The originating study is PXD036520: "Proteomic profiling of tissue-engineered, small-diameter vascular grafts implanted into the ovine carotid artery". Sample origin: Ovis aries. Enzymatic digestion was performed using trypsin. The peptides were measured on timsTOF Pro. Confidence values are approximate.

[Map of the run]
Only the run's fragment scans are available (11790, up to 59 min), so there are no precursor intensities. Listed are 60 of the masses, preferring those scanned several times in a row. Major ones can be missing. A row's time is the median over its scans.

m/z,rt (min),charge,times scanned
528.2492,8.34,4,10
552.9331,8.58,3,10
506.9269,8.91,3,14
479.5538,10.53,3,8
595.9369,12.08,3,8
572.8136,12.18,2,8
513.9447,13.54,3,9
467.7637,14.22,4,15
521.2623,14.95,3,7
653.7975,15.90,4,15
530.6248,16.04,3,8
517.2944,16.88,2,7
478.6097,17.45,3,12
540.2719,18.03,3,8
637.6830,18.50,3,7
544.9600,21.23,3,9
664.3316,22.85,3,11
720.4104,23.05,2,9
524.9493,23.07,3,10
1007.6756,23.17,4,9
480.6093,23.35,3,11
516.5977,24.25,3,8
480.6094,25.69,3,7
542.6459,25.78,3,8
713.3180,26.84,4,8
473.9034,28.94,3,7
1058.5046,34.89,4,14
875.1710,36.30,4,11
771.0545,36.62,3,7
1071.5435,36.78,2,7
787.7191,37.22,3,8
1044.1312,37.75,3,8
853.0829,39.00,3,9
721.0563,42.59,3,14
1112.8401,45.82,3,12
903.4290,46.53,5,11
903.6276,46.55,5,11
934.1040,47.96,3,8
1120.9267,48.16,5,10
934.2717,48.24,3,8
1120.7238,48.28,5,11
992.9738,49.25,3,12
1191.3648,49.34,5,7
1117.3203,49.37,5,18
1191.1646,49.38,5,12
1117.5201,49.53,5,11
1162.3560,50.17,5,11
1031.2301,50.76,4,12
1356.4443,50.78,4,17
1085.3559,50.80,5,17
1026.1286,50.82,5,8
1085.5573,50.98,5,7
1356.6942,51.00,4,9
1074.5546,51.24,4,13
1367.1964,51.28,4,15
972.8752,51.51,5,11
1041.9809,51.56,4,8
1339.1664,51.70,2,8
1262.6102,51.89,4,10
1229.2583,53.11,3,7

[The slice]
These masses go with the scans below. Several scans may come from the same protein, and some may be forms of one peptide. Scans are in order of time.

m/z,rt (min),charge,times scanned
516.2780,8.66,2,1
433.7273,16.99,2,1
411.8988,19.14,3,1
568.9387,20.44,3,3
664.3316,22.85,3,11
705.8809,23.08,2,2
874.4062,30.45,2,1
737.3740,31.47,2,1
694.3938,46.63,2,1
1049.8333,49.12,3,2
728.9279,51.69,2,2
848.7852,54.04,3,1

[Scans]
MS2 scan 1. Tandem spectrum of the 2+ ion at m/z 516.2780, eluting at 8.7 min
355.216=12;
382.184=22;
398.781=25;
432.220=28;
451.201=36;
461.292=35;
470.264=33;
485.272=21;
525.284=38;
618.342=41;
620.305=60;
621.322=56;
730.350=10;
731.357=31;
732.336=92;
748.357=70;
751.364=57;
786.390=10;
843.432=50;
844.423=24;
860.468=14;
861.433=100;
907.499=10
Best candidate: AVLQSTEQR
Certainty: 99%
Marked peaks:
355.216=12 (none);
382.184=22 (none);
398.781=25 (none);
432.220=28 (y3);
451.201=36 (none);
461.292=35 (none);
470.264=33 (none);
485.272=21 (none);
525.284=38 (none);
618.342=41 (none);
620.305=60 (y5);
621.322=56 (none);
730.350=10 (y6-H2O);
731.357=31 (none);
732.336=92 (none);
748.357=70 (y6);
751.364=57 (none);
786.390=10 (none);
843.432=50 (y7-H2O);
844.423=24 (y7-NH3);
860.468=14 (none);
861.433=100 (y7);
907.499=10 (none)

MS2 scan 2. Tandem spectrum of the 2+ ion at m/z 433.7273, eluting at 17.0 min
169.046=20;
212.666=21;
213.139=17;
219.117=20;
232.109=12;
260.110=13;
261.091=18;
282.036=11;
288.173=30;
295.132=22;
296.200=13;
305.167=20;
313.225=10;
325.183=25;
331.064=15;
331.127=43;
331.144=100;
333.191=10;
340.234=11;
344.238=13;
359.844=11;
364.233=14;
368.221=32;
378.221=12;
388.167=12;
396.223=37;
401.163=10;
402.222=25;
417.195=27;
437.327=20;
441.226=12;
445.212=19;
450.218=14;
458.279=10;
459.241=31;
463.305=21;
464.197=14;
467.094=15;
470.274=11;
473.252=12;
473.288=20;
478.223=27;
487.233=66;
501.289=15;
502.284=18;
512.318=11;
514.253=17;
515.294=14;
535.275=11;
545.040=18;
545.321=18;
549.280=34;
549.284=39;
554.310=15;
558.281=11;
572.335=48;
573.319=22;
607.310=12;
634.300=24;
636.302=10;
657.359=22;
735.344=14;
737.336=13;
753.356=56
Best candidate: IKC[Carbamidomethyl]VAFE
Certainty: 90%
Marked peaks:
169.046=20 (none);
212.666=21 (none);
213.139=17 (none);
219.117=20 (none);
232.109=12 (none);
260.110=13 (none);
261.091=18 (none);
282.036=11 (none);
288.173=30 (none);
295.132=22 (y2);
296.200=13 (none);
305.167=20 (none);
313.225=10 (none);
325.183=25 (none);
331.064=15 (none);
331.127=43 (none);
331.144=100 (none);
333.191=10 (none);
340.234=11 (none);
344.238=13 (none);
359.844=11 (none);
364.233=14 (none);
368.221=32 (none);
378.221=12 (none);
388.167=12 (none);
396.223=37 (none);
401.163=10 (none);
402.222=25 (b3);
417.195=27 (none);
437.327=20 (none);
441.226=12 (none);
445.212=19 (none);
450.218=14 (none);
458.279=10 (none);
459.241=31 (none);
463.305=21 (none);
464.197=14 (none);
467.094=15 (none);
470.274=11 (none);
473.252=12 (none);
473.288=20 (a4);
478.223=27 (none);
487.233=66 (none);
501.289=15 (b4);
502.284=18 (none);
512.318=11 (none);
514.253=17 (none);
515.294=14 (none);
535.275=11 (none);
545.040=18 (none);
545.321=18 (none);
549.280=34 (none);
549.284=39 (none);
554.310=15 (b5-H2O);
558.281=11 (none);
572.335=48 (none);
573.319=22 (none);
607.310=12 (none);
634.300=24 (none);
636.302=10 (none);
657.359=22 (none);
735.344=14 (y6-H2O);
737.336=13 (none);
753.356=56 (y6)

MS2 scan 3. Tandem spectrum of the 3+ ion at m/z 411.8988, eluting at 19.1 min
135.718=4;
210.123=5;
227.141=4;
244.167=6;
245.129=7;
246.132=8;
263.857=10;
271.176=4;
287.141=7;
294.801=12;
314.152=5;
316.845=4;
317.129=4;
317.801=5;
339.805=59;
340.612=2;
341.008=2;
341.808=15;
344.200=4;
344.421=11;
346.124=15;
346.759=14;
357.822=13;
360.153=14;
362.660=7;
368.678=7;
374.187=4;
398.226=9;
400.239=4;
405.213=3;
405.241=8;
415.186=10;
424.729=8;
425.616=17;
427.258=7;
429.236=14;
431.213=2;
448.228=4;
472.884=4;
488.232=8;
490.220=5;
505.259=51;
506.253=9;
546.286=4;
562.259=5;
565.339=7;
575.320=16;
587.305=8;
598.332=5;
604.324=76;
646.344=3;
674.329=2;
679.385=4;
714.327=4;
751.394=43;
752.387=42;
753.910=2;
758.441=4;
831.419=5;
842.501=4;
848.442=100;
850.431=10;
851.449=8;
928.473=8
Best candidate: LSGKPFVGC[Carbamidomethyl]LR
Certainty: 99%
Marked peaks:
135.718=4 (none);
210.123=5 (none);
227.141=4 (none);
244.167=6 (none);
245.129=7 (internal-PF);
246.132=8 (none);
263.857=10 (none);
271.176=4 (y2-NH3);
287.141=7 (none);
294.801=12 (none);
314.152=5 (none);
316.845=4 (none);
317.129=4 (internal-VGC[Carbamidomethyl]);
317.801=5 (none);
339.805=59 (none);
340.612=2 (none);
341.008=2 (none);
341.808=15 (none);
344.200=4 (internal-PFV);
344.421=11 (none);
346.124=15 (none);
346.759=14 (none);
357.822=13 (none);
360.153=14 (none);
362.660=7 (none);
368.678=7 (none);
374.187=4 (none);
398.226=9 (none);
400.239=4 (none);
405.213=3 (none);
405.241=8 (none);
415.186=10 (none);
424.729=8 (y7++);
425.616=17 (none);
427.258=7 (none);
429.236=14 (none);
431.213=2 (y3-NH3);
448.228=4 (y3);
472.884=4 (none);
488.232=8 (y4-NH3);
490.220=5 (none);
505.259=51 (y4);
506.253=9 (none);
546.286=4 (none);
562.259=5 (none);
565.339=7 (none);
575.320=16 (none);
587.305=8 (y5-NH3);
598.332=5 (none);
604.324=76 (y5);
646.344=3 (none);
674.329=2 (none);
679.385=4 (none);
714.327=4 (none);
751.394=43 (y6);
752.387=42 (none);
753.910=2 (none);
758.441=4 (none);
831.419=5 (y7-NH3);
842.501=4 (none);
848.442=100 (y7);
850.431=10 (none);
851.449=8 (none);
928.473=8 (b9-H2O)

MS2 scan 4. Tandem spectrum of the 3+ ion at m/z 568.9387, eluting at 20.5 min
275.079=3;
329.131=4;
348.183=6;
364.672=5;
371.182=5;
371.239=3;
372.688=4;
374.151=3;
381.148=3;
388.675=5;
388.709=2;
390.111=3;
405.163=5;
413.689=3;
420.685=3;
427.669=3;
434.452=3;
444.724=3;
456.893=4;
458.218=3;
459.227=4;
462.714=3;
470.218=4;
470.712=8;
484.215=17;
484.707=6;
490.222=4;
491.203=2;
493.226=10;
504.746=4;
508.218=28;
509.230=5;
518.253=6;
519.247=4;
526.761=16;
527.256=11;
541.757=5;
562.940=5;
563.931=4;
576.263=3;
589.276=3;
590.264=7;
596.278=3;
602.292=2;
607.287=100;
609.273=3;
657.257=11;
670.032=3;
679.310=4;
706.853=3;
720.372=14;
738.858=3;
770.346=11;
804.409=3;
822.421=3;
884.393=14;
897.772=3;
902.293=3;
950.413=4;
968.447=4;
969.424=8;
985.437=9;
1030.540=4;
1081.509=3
Best candidate: FEAHGDINTIVC[Carbamidomethyl]NSK
Certainty: 99%
Marked peaks:
275.079=3 (internal-C[Carbamidomethyl]N);
329.131=4 (b6++);
348.183=6 (y3);
364.672=5 (none);
371.182=5 (none);
371.239=3 (none);
372.688=4 (none);
374.151=3 (internal-VC[Carbamidomethyl]N);
381.148=3 (none);
388.675=5 (none);
388.709=2 (none);
390.111=3 (none);
405.163=5 (none);
413.689=3 (none);
420.685=3 (none);
427.669=3 (none);
434.452=3 (none);
444.724=3 (none);
456.893=4 (none);
458.218=3 (none);
459.227=4 (y8-H2O++);
462.714=3 (none);
470.218=4 (none);
470.712=8 (none);
484.215=17 (b9-H2O++);
484.707=6 (b9-NH3++);
490.222=4 (none);
491.203=2 (none);
493.226=10 (b9++);
504.746=4 (none);
508.218=28 (y4);
509.230=5 (none);
518.253=6 (none);
519.247=4 (none);
526.761=16 (none);
527.256=11 (none);
541.757=5 (none);
562.940=5 (prec-H2O+++);
563.931=4 (none);
576.263=3 (none);
589.276=3 (y5-H2O);
590.264=7 (y5-NH3);
596.278=3 (none);
602.292=2 (y11-NH3++);
607.287=100 (y5);
609.273=3 (none);
657.257=11 (b6);
670.032=3 (none);
679.310=4 (b12++);
706.853=3 (none);
720.372=14 (y6);
738.858=3 (none);
770.346=11 (b7);
804.409=3 (none);
822.421=3 (none);
884.393=14 (b8);
897.772=3 (none);
902.293=3 (none);
950.413=4 (none);
968.447=4 (none);
969.424=8 (none);
985.437=9 (b9);
1030.540=4 (y9-H2O);
1081.509=3 (b10-NH3)

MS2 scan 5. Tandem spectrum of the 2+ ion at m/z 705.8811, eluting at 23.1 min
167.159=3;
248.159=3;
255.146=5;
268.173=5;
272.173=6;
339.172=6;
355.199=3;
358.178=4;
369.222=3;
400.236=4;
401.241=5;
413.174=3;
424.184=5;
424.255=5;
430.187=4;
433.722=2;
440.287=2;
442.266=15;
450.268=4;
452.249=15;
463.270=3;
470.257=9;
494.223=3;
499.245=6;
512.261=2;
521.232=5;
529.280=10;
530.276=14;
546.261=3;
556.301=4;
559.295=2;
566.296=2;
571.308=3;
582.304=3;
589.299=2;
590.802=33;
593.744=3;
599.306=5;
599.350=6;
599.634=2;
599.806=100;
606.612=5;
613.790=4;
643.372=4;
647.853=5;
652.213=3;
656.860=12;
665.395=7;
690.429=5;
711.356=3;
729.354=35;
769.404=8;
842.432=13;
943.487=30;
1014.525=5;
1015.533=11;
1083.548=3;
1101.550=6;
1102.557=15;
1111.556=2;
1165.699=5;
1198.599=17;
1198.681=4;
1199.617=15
Best candidate: VLPSATLEAEQPR
Certainty: 99%
Marked peaks:
167.159=3 (none);
248.159=3 (none);
255.146=5 (y2-NH3);
268.173=5 (none);
272.173=6 (y2);
339.172=6 (none);
355.199=3 (none);
358.178=4 (none);
369.222=3 (none);
400.236=4 (y3);
401.241=5 (none);
413.174=3 (none);
424.184=5 (none);
424.255=5 (none);
430.187=4 (none);
433.722=2 (none);
440.287=2 (none);
442.266=15 (none);
450.268=4 (b5-H2O);
452.249=15 (none);
463.270=3 (none);
470.257=9 (none);
494.223=3 (none);
499.245=6 (y9-NH3++);
512.261=2 (none);
521.232=5 (none);
529.280=10 (y4);
530.276=14 (none);
546.261=3 (none);
556.301=4 (none);
559.295=2 (none);
566.296=2 (none);
571.308=3 (none);
582.304=3 (y5-H2O);
589.299=2 (none);
590.802=33 (y11-H2O++);
593.744=3 (none);
599.306=5 (internal-PSATLE);
599.350=6 (none);
599.634=2 (none);
599.806=100 (y11++);
606.612=5 (none);
613.790=4 (none);
643.372=4 (none);
647.853=5 (none);
652.213=3 (none);
656.860=12 (none);
665.395=7 (none);
690.429=5 (none);
711.356=3 (y6-H2O);
729.354=35 (y6);
769.404=8 (none);
842.432=13 (y7);
943.487=30 (y8);
1014.525=5 (y9);
1015.533=11 (none);
1083.548=3 (y10-H2O);
1101.550=6 (y10);
1102.557=15 (none);
1111.556=2 (none);
1165.699=5 (none);
1198.599=17 (y11);
1198.681=4 (none);
1199.617=15 (none)

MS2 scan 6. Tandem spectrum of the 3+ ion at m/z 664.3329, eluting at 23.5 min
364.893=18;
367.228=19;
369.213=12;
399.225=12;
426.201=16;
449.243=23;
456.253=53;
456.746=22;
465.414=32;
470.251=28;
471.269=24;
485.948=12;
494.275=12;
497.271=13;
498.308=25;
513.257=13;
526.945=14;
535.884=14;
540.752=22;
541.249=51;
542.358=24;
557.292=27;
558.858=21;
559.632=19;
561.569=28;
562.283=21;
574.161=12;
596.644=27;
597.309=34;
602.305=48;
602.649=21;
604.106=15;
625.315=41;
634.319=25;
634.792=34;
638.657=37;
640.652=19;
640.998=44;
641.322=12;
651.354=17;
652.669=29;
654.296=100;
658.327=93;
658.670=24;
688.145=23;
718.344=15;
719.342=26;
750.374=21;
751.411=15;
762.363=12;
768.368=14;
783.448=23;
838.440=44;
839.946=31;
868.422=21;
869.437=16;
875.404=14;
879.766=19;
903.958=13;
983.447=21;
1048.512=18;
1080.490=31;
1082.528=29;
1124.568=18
Best candidate: not identified

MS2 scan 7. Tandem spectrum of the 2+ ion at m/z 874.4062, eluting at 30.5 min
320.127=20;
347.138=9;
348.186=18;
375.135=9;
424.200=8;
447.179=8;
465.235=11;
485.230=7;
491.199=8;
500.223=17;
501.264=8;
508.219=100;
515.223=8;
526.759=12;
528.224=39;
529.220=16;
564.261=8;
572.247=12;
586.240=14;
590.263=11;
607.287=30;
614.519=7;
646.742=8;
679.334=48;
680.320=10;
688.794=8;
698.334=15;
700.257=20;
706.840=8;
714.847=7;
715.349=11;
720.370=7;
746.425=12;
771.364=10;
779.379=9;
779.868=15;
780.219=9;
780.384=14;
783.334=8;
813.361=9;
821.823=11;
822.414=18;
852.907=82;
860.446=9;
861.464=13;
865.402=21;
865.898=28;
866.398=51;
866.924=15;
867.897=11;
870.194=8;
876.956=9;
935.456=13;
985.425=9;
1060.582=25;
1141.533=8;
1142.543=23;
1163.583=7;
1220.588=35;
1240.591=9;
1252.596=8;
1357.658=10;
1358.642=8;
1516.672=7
Against scan 4, this peptide measures about 43.00 Da heavier. Recurring here: scan 4's y3, y4, y5 and y6. Moved by the same mass: that scan's b6 to 700.257, b7 to 813.361.
Best candidate: [Carbamyl]-FEAHGDINTIVC[Carbamidomethyl]NSK
Certainty: 85%
Runners-up: something else [15%]
Marked peaks:
320.127=20 (b2);
347.138=9 (none);
348.186=18 (y3);
375.135=9 (none);
424.200=8 (none);
447.179=8 (none);
465.235=11 (none);
485.230=7 (none);
491.199=8 (y4-NH3);
500.223=17 (a4);
501.264=8 (none);
508.219=100 (y4);
515.223=8 (none);
526.759=12 (none);
528.224=39 (b4);
529.220=16 (none);
564.261=8 (none);
572.247=12 (none);
586.240=14 (none);
590.263=11 (y5-NH3);
607.287=30 (y5);
614.519=7 (none);
646.742=8 (none);
679.334=48 (y12++);
680.320=10 (none);
688.794=8 (none);
698.334=15 (none);
700.257=20 (b6);
706.840=8 (none);
714.847=7 (y13++);
715.349=11 (y13++ isotope);
720.370=7 (y6);
746.425=12 (none);
771.364=10 (none);
779.379=9 (y14++);
779.868=15 (none);
780.219=9 (none);
780.384=14 (none);
783.334=8 (none);
813.361=9 (b7);
821.823=11 (none);
822.414=18 (none);
852.907=82 (none);
860.446=9 (none);
861.464=13 (none);
865.402=21 (prec-H2O++);
865.898=28 (prec-NH3++);
866.398=51 (prec-NH3++ isotope);
866.924=15 (none);
867.897=11 (none);
870.194=8 (none);
876.956=9 (none);
935.456=13 (y8);
985.425=9 (none);
1060.582=25 (none);
1141.533=8 (b10);
1142.543=23 (none);
1163.583=7 (y10);
1220.588=35 (y11);
1240.591=9 (b11);
1252.596=8 (none);
1357.658=10 (y12);
1358.642=8 (none);
1516.672=7 (none)

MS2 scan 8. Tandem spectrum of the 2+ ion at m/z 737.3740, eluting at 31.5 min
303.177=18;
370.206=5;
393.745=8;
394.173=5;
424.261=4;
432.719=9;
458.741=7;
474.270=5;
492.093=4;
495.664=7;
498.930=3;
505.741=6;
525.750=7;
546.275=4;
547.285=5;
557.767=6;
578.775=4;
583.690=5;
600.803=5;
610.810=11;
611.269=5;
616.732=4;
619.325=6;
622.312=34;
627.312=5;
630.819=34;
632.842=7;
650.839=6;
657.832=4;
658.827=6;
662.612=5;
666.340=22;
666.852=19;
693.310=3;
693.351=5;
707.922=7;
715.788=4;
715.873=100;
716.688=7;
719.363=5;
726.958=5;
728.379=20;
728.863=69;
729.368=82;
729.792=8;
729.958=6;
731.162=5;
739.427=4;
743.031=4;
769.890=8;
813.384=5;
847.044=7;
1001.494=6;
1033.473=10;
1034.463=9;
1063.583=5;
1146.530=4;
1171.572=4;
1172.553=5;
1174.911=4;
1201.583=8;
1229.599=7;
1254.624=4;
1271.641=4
Best candidate: [Carbamyl]-VAPLGEEFREGAR
Certainty: 35%
Runners-up: something else [65%]
Marked peaks:
303.177=18 (y3);
370.206=5 (none);
393.745=8 (none);
394.173=5 (none);
424.261=4 (none);
432.719=9 (y7++);
458.741=7 (none);
474.270=5 (none);
492.093=4 (none);
495.664=7 (none);
498.930=3 (none);
505.741=6 (none);
525.750=7 (y9++);
546.275=4 (none);
547.285=5 (none);
557.767=6 (none);
578.775=4 (none);
583.690=5 (none);
600.803=5 (none);
610.810=11 (none);
611.269=5 (none);
616.732=4 (none);
619.325=6 (none);
622.312=34 (none);
627.312=5 (none);
630.819=34 (y11++);
632.842=7 (none);
650.839=6 (none);
657.832=4 (none);
658.827=6 (none);
662.612=5 (none);
666.340=22 (y12++);
666.852=19 (none);
693.310=3 (none);
693.351=5 (none);
707.922=7 (none);
715.788=4 (none);
715.873=100 (none);
716.688=7 (none);
719.363=5 (none);
726.958=5 (none);
728.379=20 (none);
728.863=69 (prec-NH3++);
729.368=82 (prec-NH3++ isotope);
729.792=8 (none);
729.958=6 (none);
731.162=5 (none);
739.427=4 (none);
743.031=4 (none);
769.890=8 (none);
813.384=5 (none);
847.044=7 (none);
1001.494=6 (none);
1033.473=10 (y9-NH3);
1034.463=9 (none);
1063.583=5 (none);
1146.530=4 (none);
1171.572=4 (b10);
1172.553=5 (none);
1174.911=4 (none);
1201.583=8 (none);
1229.599=7 (none);
1254.624=4 (none);
1271.641=4 (none)

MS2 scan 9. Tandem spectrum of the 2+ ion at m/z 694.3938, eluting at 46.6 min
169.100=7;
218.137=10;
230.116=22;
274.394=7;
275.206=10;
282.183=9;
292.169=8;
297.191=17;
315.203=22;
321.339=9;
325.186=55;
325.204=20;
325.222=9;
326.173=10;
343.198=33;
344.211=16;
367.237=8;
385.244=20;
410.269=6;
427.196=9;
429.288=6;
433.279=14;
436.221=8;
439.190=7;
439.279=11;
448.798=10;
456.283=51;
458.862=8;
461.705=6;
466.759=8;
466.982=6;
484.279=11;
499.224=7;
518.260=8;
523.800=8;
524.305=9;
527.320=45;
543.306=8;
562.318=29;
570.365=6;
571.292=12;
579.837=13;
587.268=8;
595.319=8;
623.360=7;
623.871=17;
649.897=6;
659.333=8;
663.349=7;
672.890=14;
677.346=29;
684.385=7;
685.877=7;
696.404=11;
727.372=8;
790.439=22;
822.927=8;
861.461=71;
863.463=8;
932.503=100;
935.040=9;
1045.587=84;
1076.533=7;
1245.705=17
Best candidate: [Carbamyl]-VSILAAIDEASKK
Certainty: 90%
Marked peaks:
169.100=7 (none);
218.137=10 (none);
230.116=22 (b2);
274.394=7 (none);
275.206=10 (y2);
282.183=9 (none);
292.169=8 (none);
297.191=17 (none);
315.203=22 (a3);
321.339=9 (none);
325.186=55 (b3-H2O);
325.204=20 (none);
325.222=9 (none);
326.173=10 (none);
343.198=33 (b3);
344.211=16 (none);
367.237=8 (none);
385.244=20 (internal-SILA);
410.269=6 (none);
427.196=9 (none);
429.288=6 (none);
433.279=14 (y4);
436.221=8 (none);
439.190=7 (none);
439.279=11 (none);
448.798=10 (none);
456.283=51 (b4);
458.862=8 (none);
461.705=6 (none);
466.759=8 (y9++);
466.982=6 (none);
484.279=11 (none);
499.224=7 (none);
518.260=8 (none);
523.800=8 (none);
524.305=9 (none);
527.320=45 (b5);
543.306=8 (none);
562.318=29 (y5);
570.365=6 (none);
571.292=12 (none);
579.837=13 (y11++);
587.268=8 (none);
595.319=8 (none);
623.360=7 (y12++);
623.871=17 (none);
649.897=6 (none);
659.333=8 (y6-H2O);
663.349=7 (none);
672.890=14 (none);
677.346=29 (y6);
684.385=7 (none);
685.877=7 (prec-NH3++);
696.404=11 (none);
727.372=8 (none);
790.439=22 (y7);
822.927=8 (none);
861.461=71 (y8);
863.463=8 (none);
932.503=100 (y9);
935.040=9 (none);
1045.587=84 (y10);
1076.533=7 (none);
1245.705=17 (y12)

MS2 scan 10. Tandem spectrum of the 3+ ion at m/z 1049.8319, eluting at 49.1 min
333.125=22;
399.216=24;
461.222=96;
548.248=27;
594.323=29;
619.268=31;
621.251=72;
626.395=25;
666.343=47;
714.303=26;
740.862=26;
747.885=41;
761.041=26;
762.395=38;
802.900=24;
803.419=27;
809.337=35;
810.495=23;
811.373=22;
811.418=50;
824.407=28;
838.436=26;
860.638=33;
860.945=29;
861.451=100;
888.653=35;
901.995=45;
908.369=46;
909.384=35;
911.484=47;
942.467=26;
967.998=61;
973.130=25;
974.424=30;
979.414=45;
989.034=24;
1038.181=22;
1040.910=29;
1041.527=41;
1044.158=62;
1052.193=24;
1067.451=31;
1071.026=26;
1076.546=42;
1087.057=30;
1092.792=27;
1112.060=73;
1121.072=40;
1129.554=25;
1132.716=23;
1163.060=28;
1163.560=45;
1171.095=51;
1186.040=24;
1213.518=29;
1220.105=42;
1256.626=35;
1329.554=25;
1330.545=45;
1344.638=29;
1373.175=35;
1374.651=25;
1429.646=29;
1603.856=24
Best candidate: YAFQEALNSAGEKLVVVDFSATWC[Carbamidomethyl]GPC[Carbamidomethyl]K
Certainty: 90%
Marked peaks:
333.125=22 (none);
399.216=24 (none);
461.222=96 (y4);
548.248=27 (none);
594.323=29 (none);
619.268=31 (none);
621.251=72 (y5);
626.395=25 (none);
666.343=47 (none);
714.303=26 (y12++);
740.862=26 (none);
747.885=41 (none);
761.041=26 (none);
762.395=38 (none);
802.900=24 (b15-NH3++);
803.419=27 (none);
809.337=35 (none);
810.495=23 (none);
811.373=22 (none);
811.418=50 (b15++);
824.407=28 (none);
838.436=26 (none);
860.638=33 (none);
860.945=29 (b16++);
861.451=100 (none);
888.653=35 (none);
901.995=45 (none);
908.369=46 (y7);
909.384=35 (none);
911.484=47 (none);
942.467=26 (none);
967.998=61 (b18++);
973.130=25 (none);
974.424=30 (none);
979.414=45 (y8);
989.034=24 (none);
1038.181=22 (none);
1040.910=29 (none);
1041.527=41 (b19++);
1044.158=62 (prec-NH3+++);
1052.193=24 (none);
1067.451=31 (none);
1071.026=26 (none);
1076.546=42 (b20-NH3++);
1087.057=30 (none);
1092.792=27 (none);
1112.060=73 (b21-NH3++);
1121.072=40 (none);
1129.554=25 (none);
1132.716=23 (none);
1163.060=28 (y21++);
1163.560=45 (y21++ isotope);
1171.095=51 (b22++);
1186.040=24 (none);
1213.518=29 (y10);
1220.105=42 (none);
1256.626=35 (none);
1329.554=25 (none);
1330.545=45 (none);
1344.638=29 (none);
1373.175=35 (none);
1374.651=25 (y25-H2O++);
1429.646=29 (none);
1603.856=24 (none)

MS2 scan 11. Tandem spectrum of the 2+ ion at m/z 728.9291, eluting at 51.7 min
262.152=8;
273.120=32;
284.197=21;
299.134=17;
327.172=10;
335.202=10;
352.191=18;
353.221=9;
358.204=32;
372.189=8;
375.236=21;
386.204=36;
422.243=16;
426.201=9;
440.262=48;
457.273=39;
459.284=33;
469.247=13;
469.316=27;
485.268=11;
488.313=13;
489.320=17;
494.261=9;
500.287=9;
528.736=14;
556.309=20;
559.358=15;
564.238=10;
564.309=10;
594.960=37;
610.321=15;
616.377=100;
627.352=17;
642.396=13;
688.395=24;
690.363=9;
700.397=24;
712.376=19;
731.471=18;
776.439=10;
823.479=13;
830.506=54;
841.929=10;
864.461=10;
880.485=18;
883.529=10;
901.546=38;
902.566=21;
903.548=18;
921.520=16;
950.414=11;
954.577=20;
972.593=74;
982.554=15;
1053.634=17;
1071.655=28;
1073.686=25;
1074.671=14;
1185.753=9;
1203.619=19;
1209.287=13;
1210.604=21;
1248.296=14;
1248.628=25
Best candidate: SANLVAATLGAILSR
Certainty: 99%
Marked peaks:
262.152=8 (y2);
273.120=32 (b3);
284.197=21 (internal-LVA);
299.134=17 (none);
327.172=10 (none);
335.202=10 (none);
352.191=18 (none);
353.221=9 (none);
358.204=32 (y3-NH3);
372.189=8 (none);
375.236=21 (y3);
386.204=36 (b4);
422.243=16 (none);
426.201=9 (none);
440.262=48 (none);
457.273=39 (none);
459.284=33 (none);
469.247=13 (none);
469.316=27 (none);
485.268=11 (b5);
488.313=13 (none);
489.320=17 (none);
494.261=9 (none);
500.287=9 (none);
528.736=14 (none);
556.309=20 (b6);
559.358=15 (y5);
564.238=10 (none);
564.309=10 (none);
594.960=37 (none);
610.321=15 (b7-NH3);
616.377=100 (y6);
627.352=17 (b7);
642.396=13 (none);
688.395=24 (none);
690.363=9 (none);
700.397=24 (none);
712.376=19 (none);
731.471=18 (none);
776.439=10 (none);
823.479=13 (none);
830.506=54 (y8);
841.929=10 (none);
864.461=10 (none);
880.485=18 (b10-H2O);
883.529=10 (y9-H2O);
901.546=38 (y9);
902.566=21 (none);
903.548=18 (none);
921.520=16 (none);
950.414=11 (none);
954.577=20 (y10-H2O);
972.593=74 (y10);
982.554=15 (none);
1053.634=17 (y11-H2O);
1071.655=28 (y11);
1073.686=25 (none);
1074.671=14 (none);
1185.753=9 (none);
1203.619=19 (none);
1209.287=13 (none);
1210.604=21 (none);
1248.296=14 (none);
1248.628=25 (none)

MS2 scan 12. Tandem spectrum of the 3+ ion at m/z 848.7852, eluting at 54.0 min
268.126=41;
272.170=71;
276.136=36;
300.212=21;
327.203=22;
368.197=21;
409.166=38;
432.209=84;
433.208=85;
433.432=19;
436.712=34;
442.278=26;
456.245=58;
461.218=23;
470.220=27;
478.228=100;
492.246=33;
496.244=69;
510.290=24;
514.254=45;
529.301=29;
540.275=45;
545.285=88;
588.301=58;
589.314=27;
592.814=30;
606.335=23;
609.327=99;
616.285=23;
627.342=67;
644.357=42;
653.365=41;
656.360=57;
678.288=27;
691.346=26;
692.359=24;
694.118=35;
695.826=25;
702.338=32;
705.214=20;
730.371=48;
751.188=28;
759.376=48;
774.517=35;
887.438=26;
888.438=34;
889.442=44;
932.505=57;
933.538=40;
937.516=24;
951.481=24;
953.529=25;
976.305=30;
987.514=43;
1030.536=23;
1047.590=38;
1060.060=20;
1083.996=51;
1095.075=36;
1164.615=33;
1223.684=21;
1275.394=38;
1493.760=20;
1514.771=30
Best candidate: [Gln->pyro-Glu]-QTVTTLVNLVETYLVQDVLC[Carbamidomethyl]PR
Certainty: 90%
Marked peaks:
268.126=41 (none);
272.170=71 (y2);
276.136=36 (none);
300.212=21 (none);
327.203=22 (internal-LVN);
368.197=21 (none);
409.166=38 (none);
432.209=84 (y3);
433.208=85 (none);
433.432=19 (none);
436.712=34 (none);
442.278=26 (none);
456.245=58 (internal-NLVE);
461.218=23 (none);
470.220=27 (none);
478.228=100 (none);
492.246=33 (none);
496.244=69 (b5-H2O);
510.290=24 (none);
514.254=45 (b5);
529.301=29 (none);
540.275=45 (none);
545.285=88 (y4);
588.301=58 (none);
589.314=27 (none);
592.814=30 (none);
606.335=23 (none);
609.327=99 (b6-H2O);
616.285=23 (none);
627.342=67 (b6);
644.357=42 (y5);
653.365=41 (none);
656.360=57 (none);
678.288=27 (none);
691.346=26 (none);
692.359=24 (none);
694.118=35 (none);
695.826=25 (none);
702.338=32 (none);
705.214=20 (none);
730.371=48 (none);
751.188=28 (none);
759.376=48 (y6);
774.517=35 (none);
887.438=26 (y7);
888.438=34 (none);
889.442=44 (none);
932.505=57 (none);
933.538=40 (none);
937.516=24 (none);
951.481=24 (none);
953.529=25 (b9);
976.305=30 (none);
987.514=43 (none);
1030.536=23 (none);
1047.590=38 (none);
1060.060=20 (none);
1083.996=51 (none);
1095.075=36 (none);
1164.615=33 (b11-NH3);
1223.684=21 (none);
1275.394=38 (none);
1493.760=20 (none);
1514.771=30 (none)

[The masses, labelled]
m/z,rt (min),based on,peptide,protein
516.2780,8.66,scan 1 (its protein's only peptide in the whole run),AVLQSTEQR,LRRFIP1 (rests on one peptide)
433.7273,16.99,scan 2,IKC[Carbamidomethyl]VAFE,Galectin (A0A836ABE0)
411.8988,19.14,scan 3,LSGKPFVGC[Carbamidomethyl]LR,Uncharacterized protein (A0AC11D390)
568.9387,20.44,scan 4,FEAHGDINTIVC[Carbamidomethyl]NSK,Galectin (A0A836ABE0)
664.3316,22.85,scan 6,not assigned,-
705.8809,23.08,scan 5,VLPSATLEAEQPR,SOD3
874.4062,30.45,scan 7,[Carbamyl]-FEAHGDINTIVC[Carbamidomethyl]NSK,Galectin (A0A836ABE0)
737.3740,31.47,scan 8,[Carbamyl]-VAPLGEEFREGAR (only a guess),"APOA1 of Bos taurus, a contaminant, if the peptide is right"
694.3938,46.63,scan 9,[Carbamyl]-VSILAAIDEASKK,"APOA1 of Bos taurus, a contaminant"
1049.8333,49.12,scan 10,YAFQEALNSAGEKLVVVDFSATWC[Carbamidomethyl]GPC[Carbamidomethyl]K,TXN
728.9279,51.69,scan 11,SANLVAATLGAILSR,HK1
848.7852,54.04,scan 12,[Gln->pyro-Glu]-QTVTTLVNLVETYLVQDVLC[Carbamidomethyl]PR,Uncharacterized protein (A0AC11D390)

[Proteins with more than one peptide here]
- Scans 2, 4 and 7: 2 peptides of Galectin (JEQ12_015116, A0A836ABE0). These scans cover residues 153-167 and 232-238 of its 238 residues.
- Scans 3 and 12: 2 peptides of Uncharacterized protein (LOC114117619, A0AC11D390). These scans cover residues 159-169 and 278-299 of its 328 residues.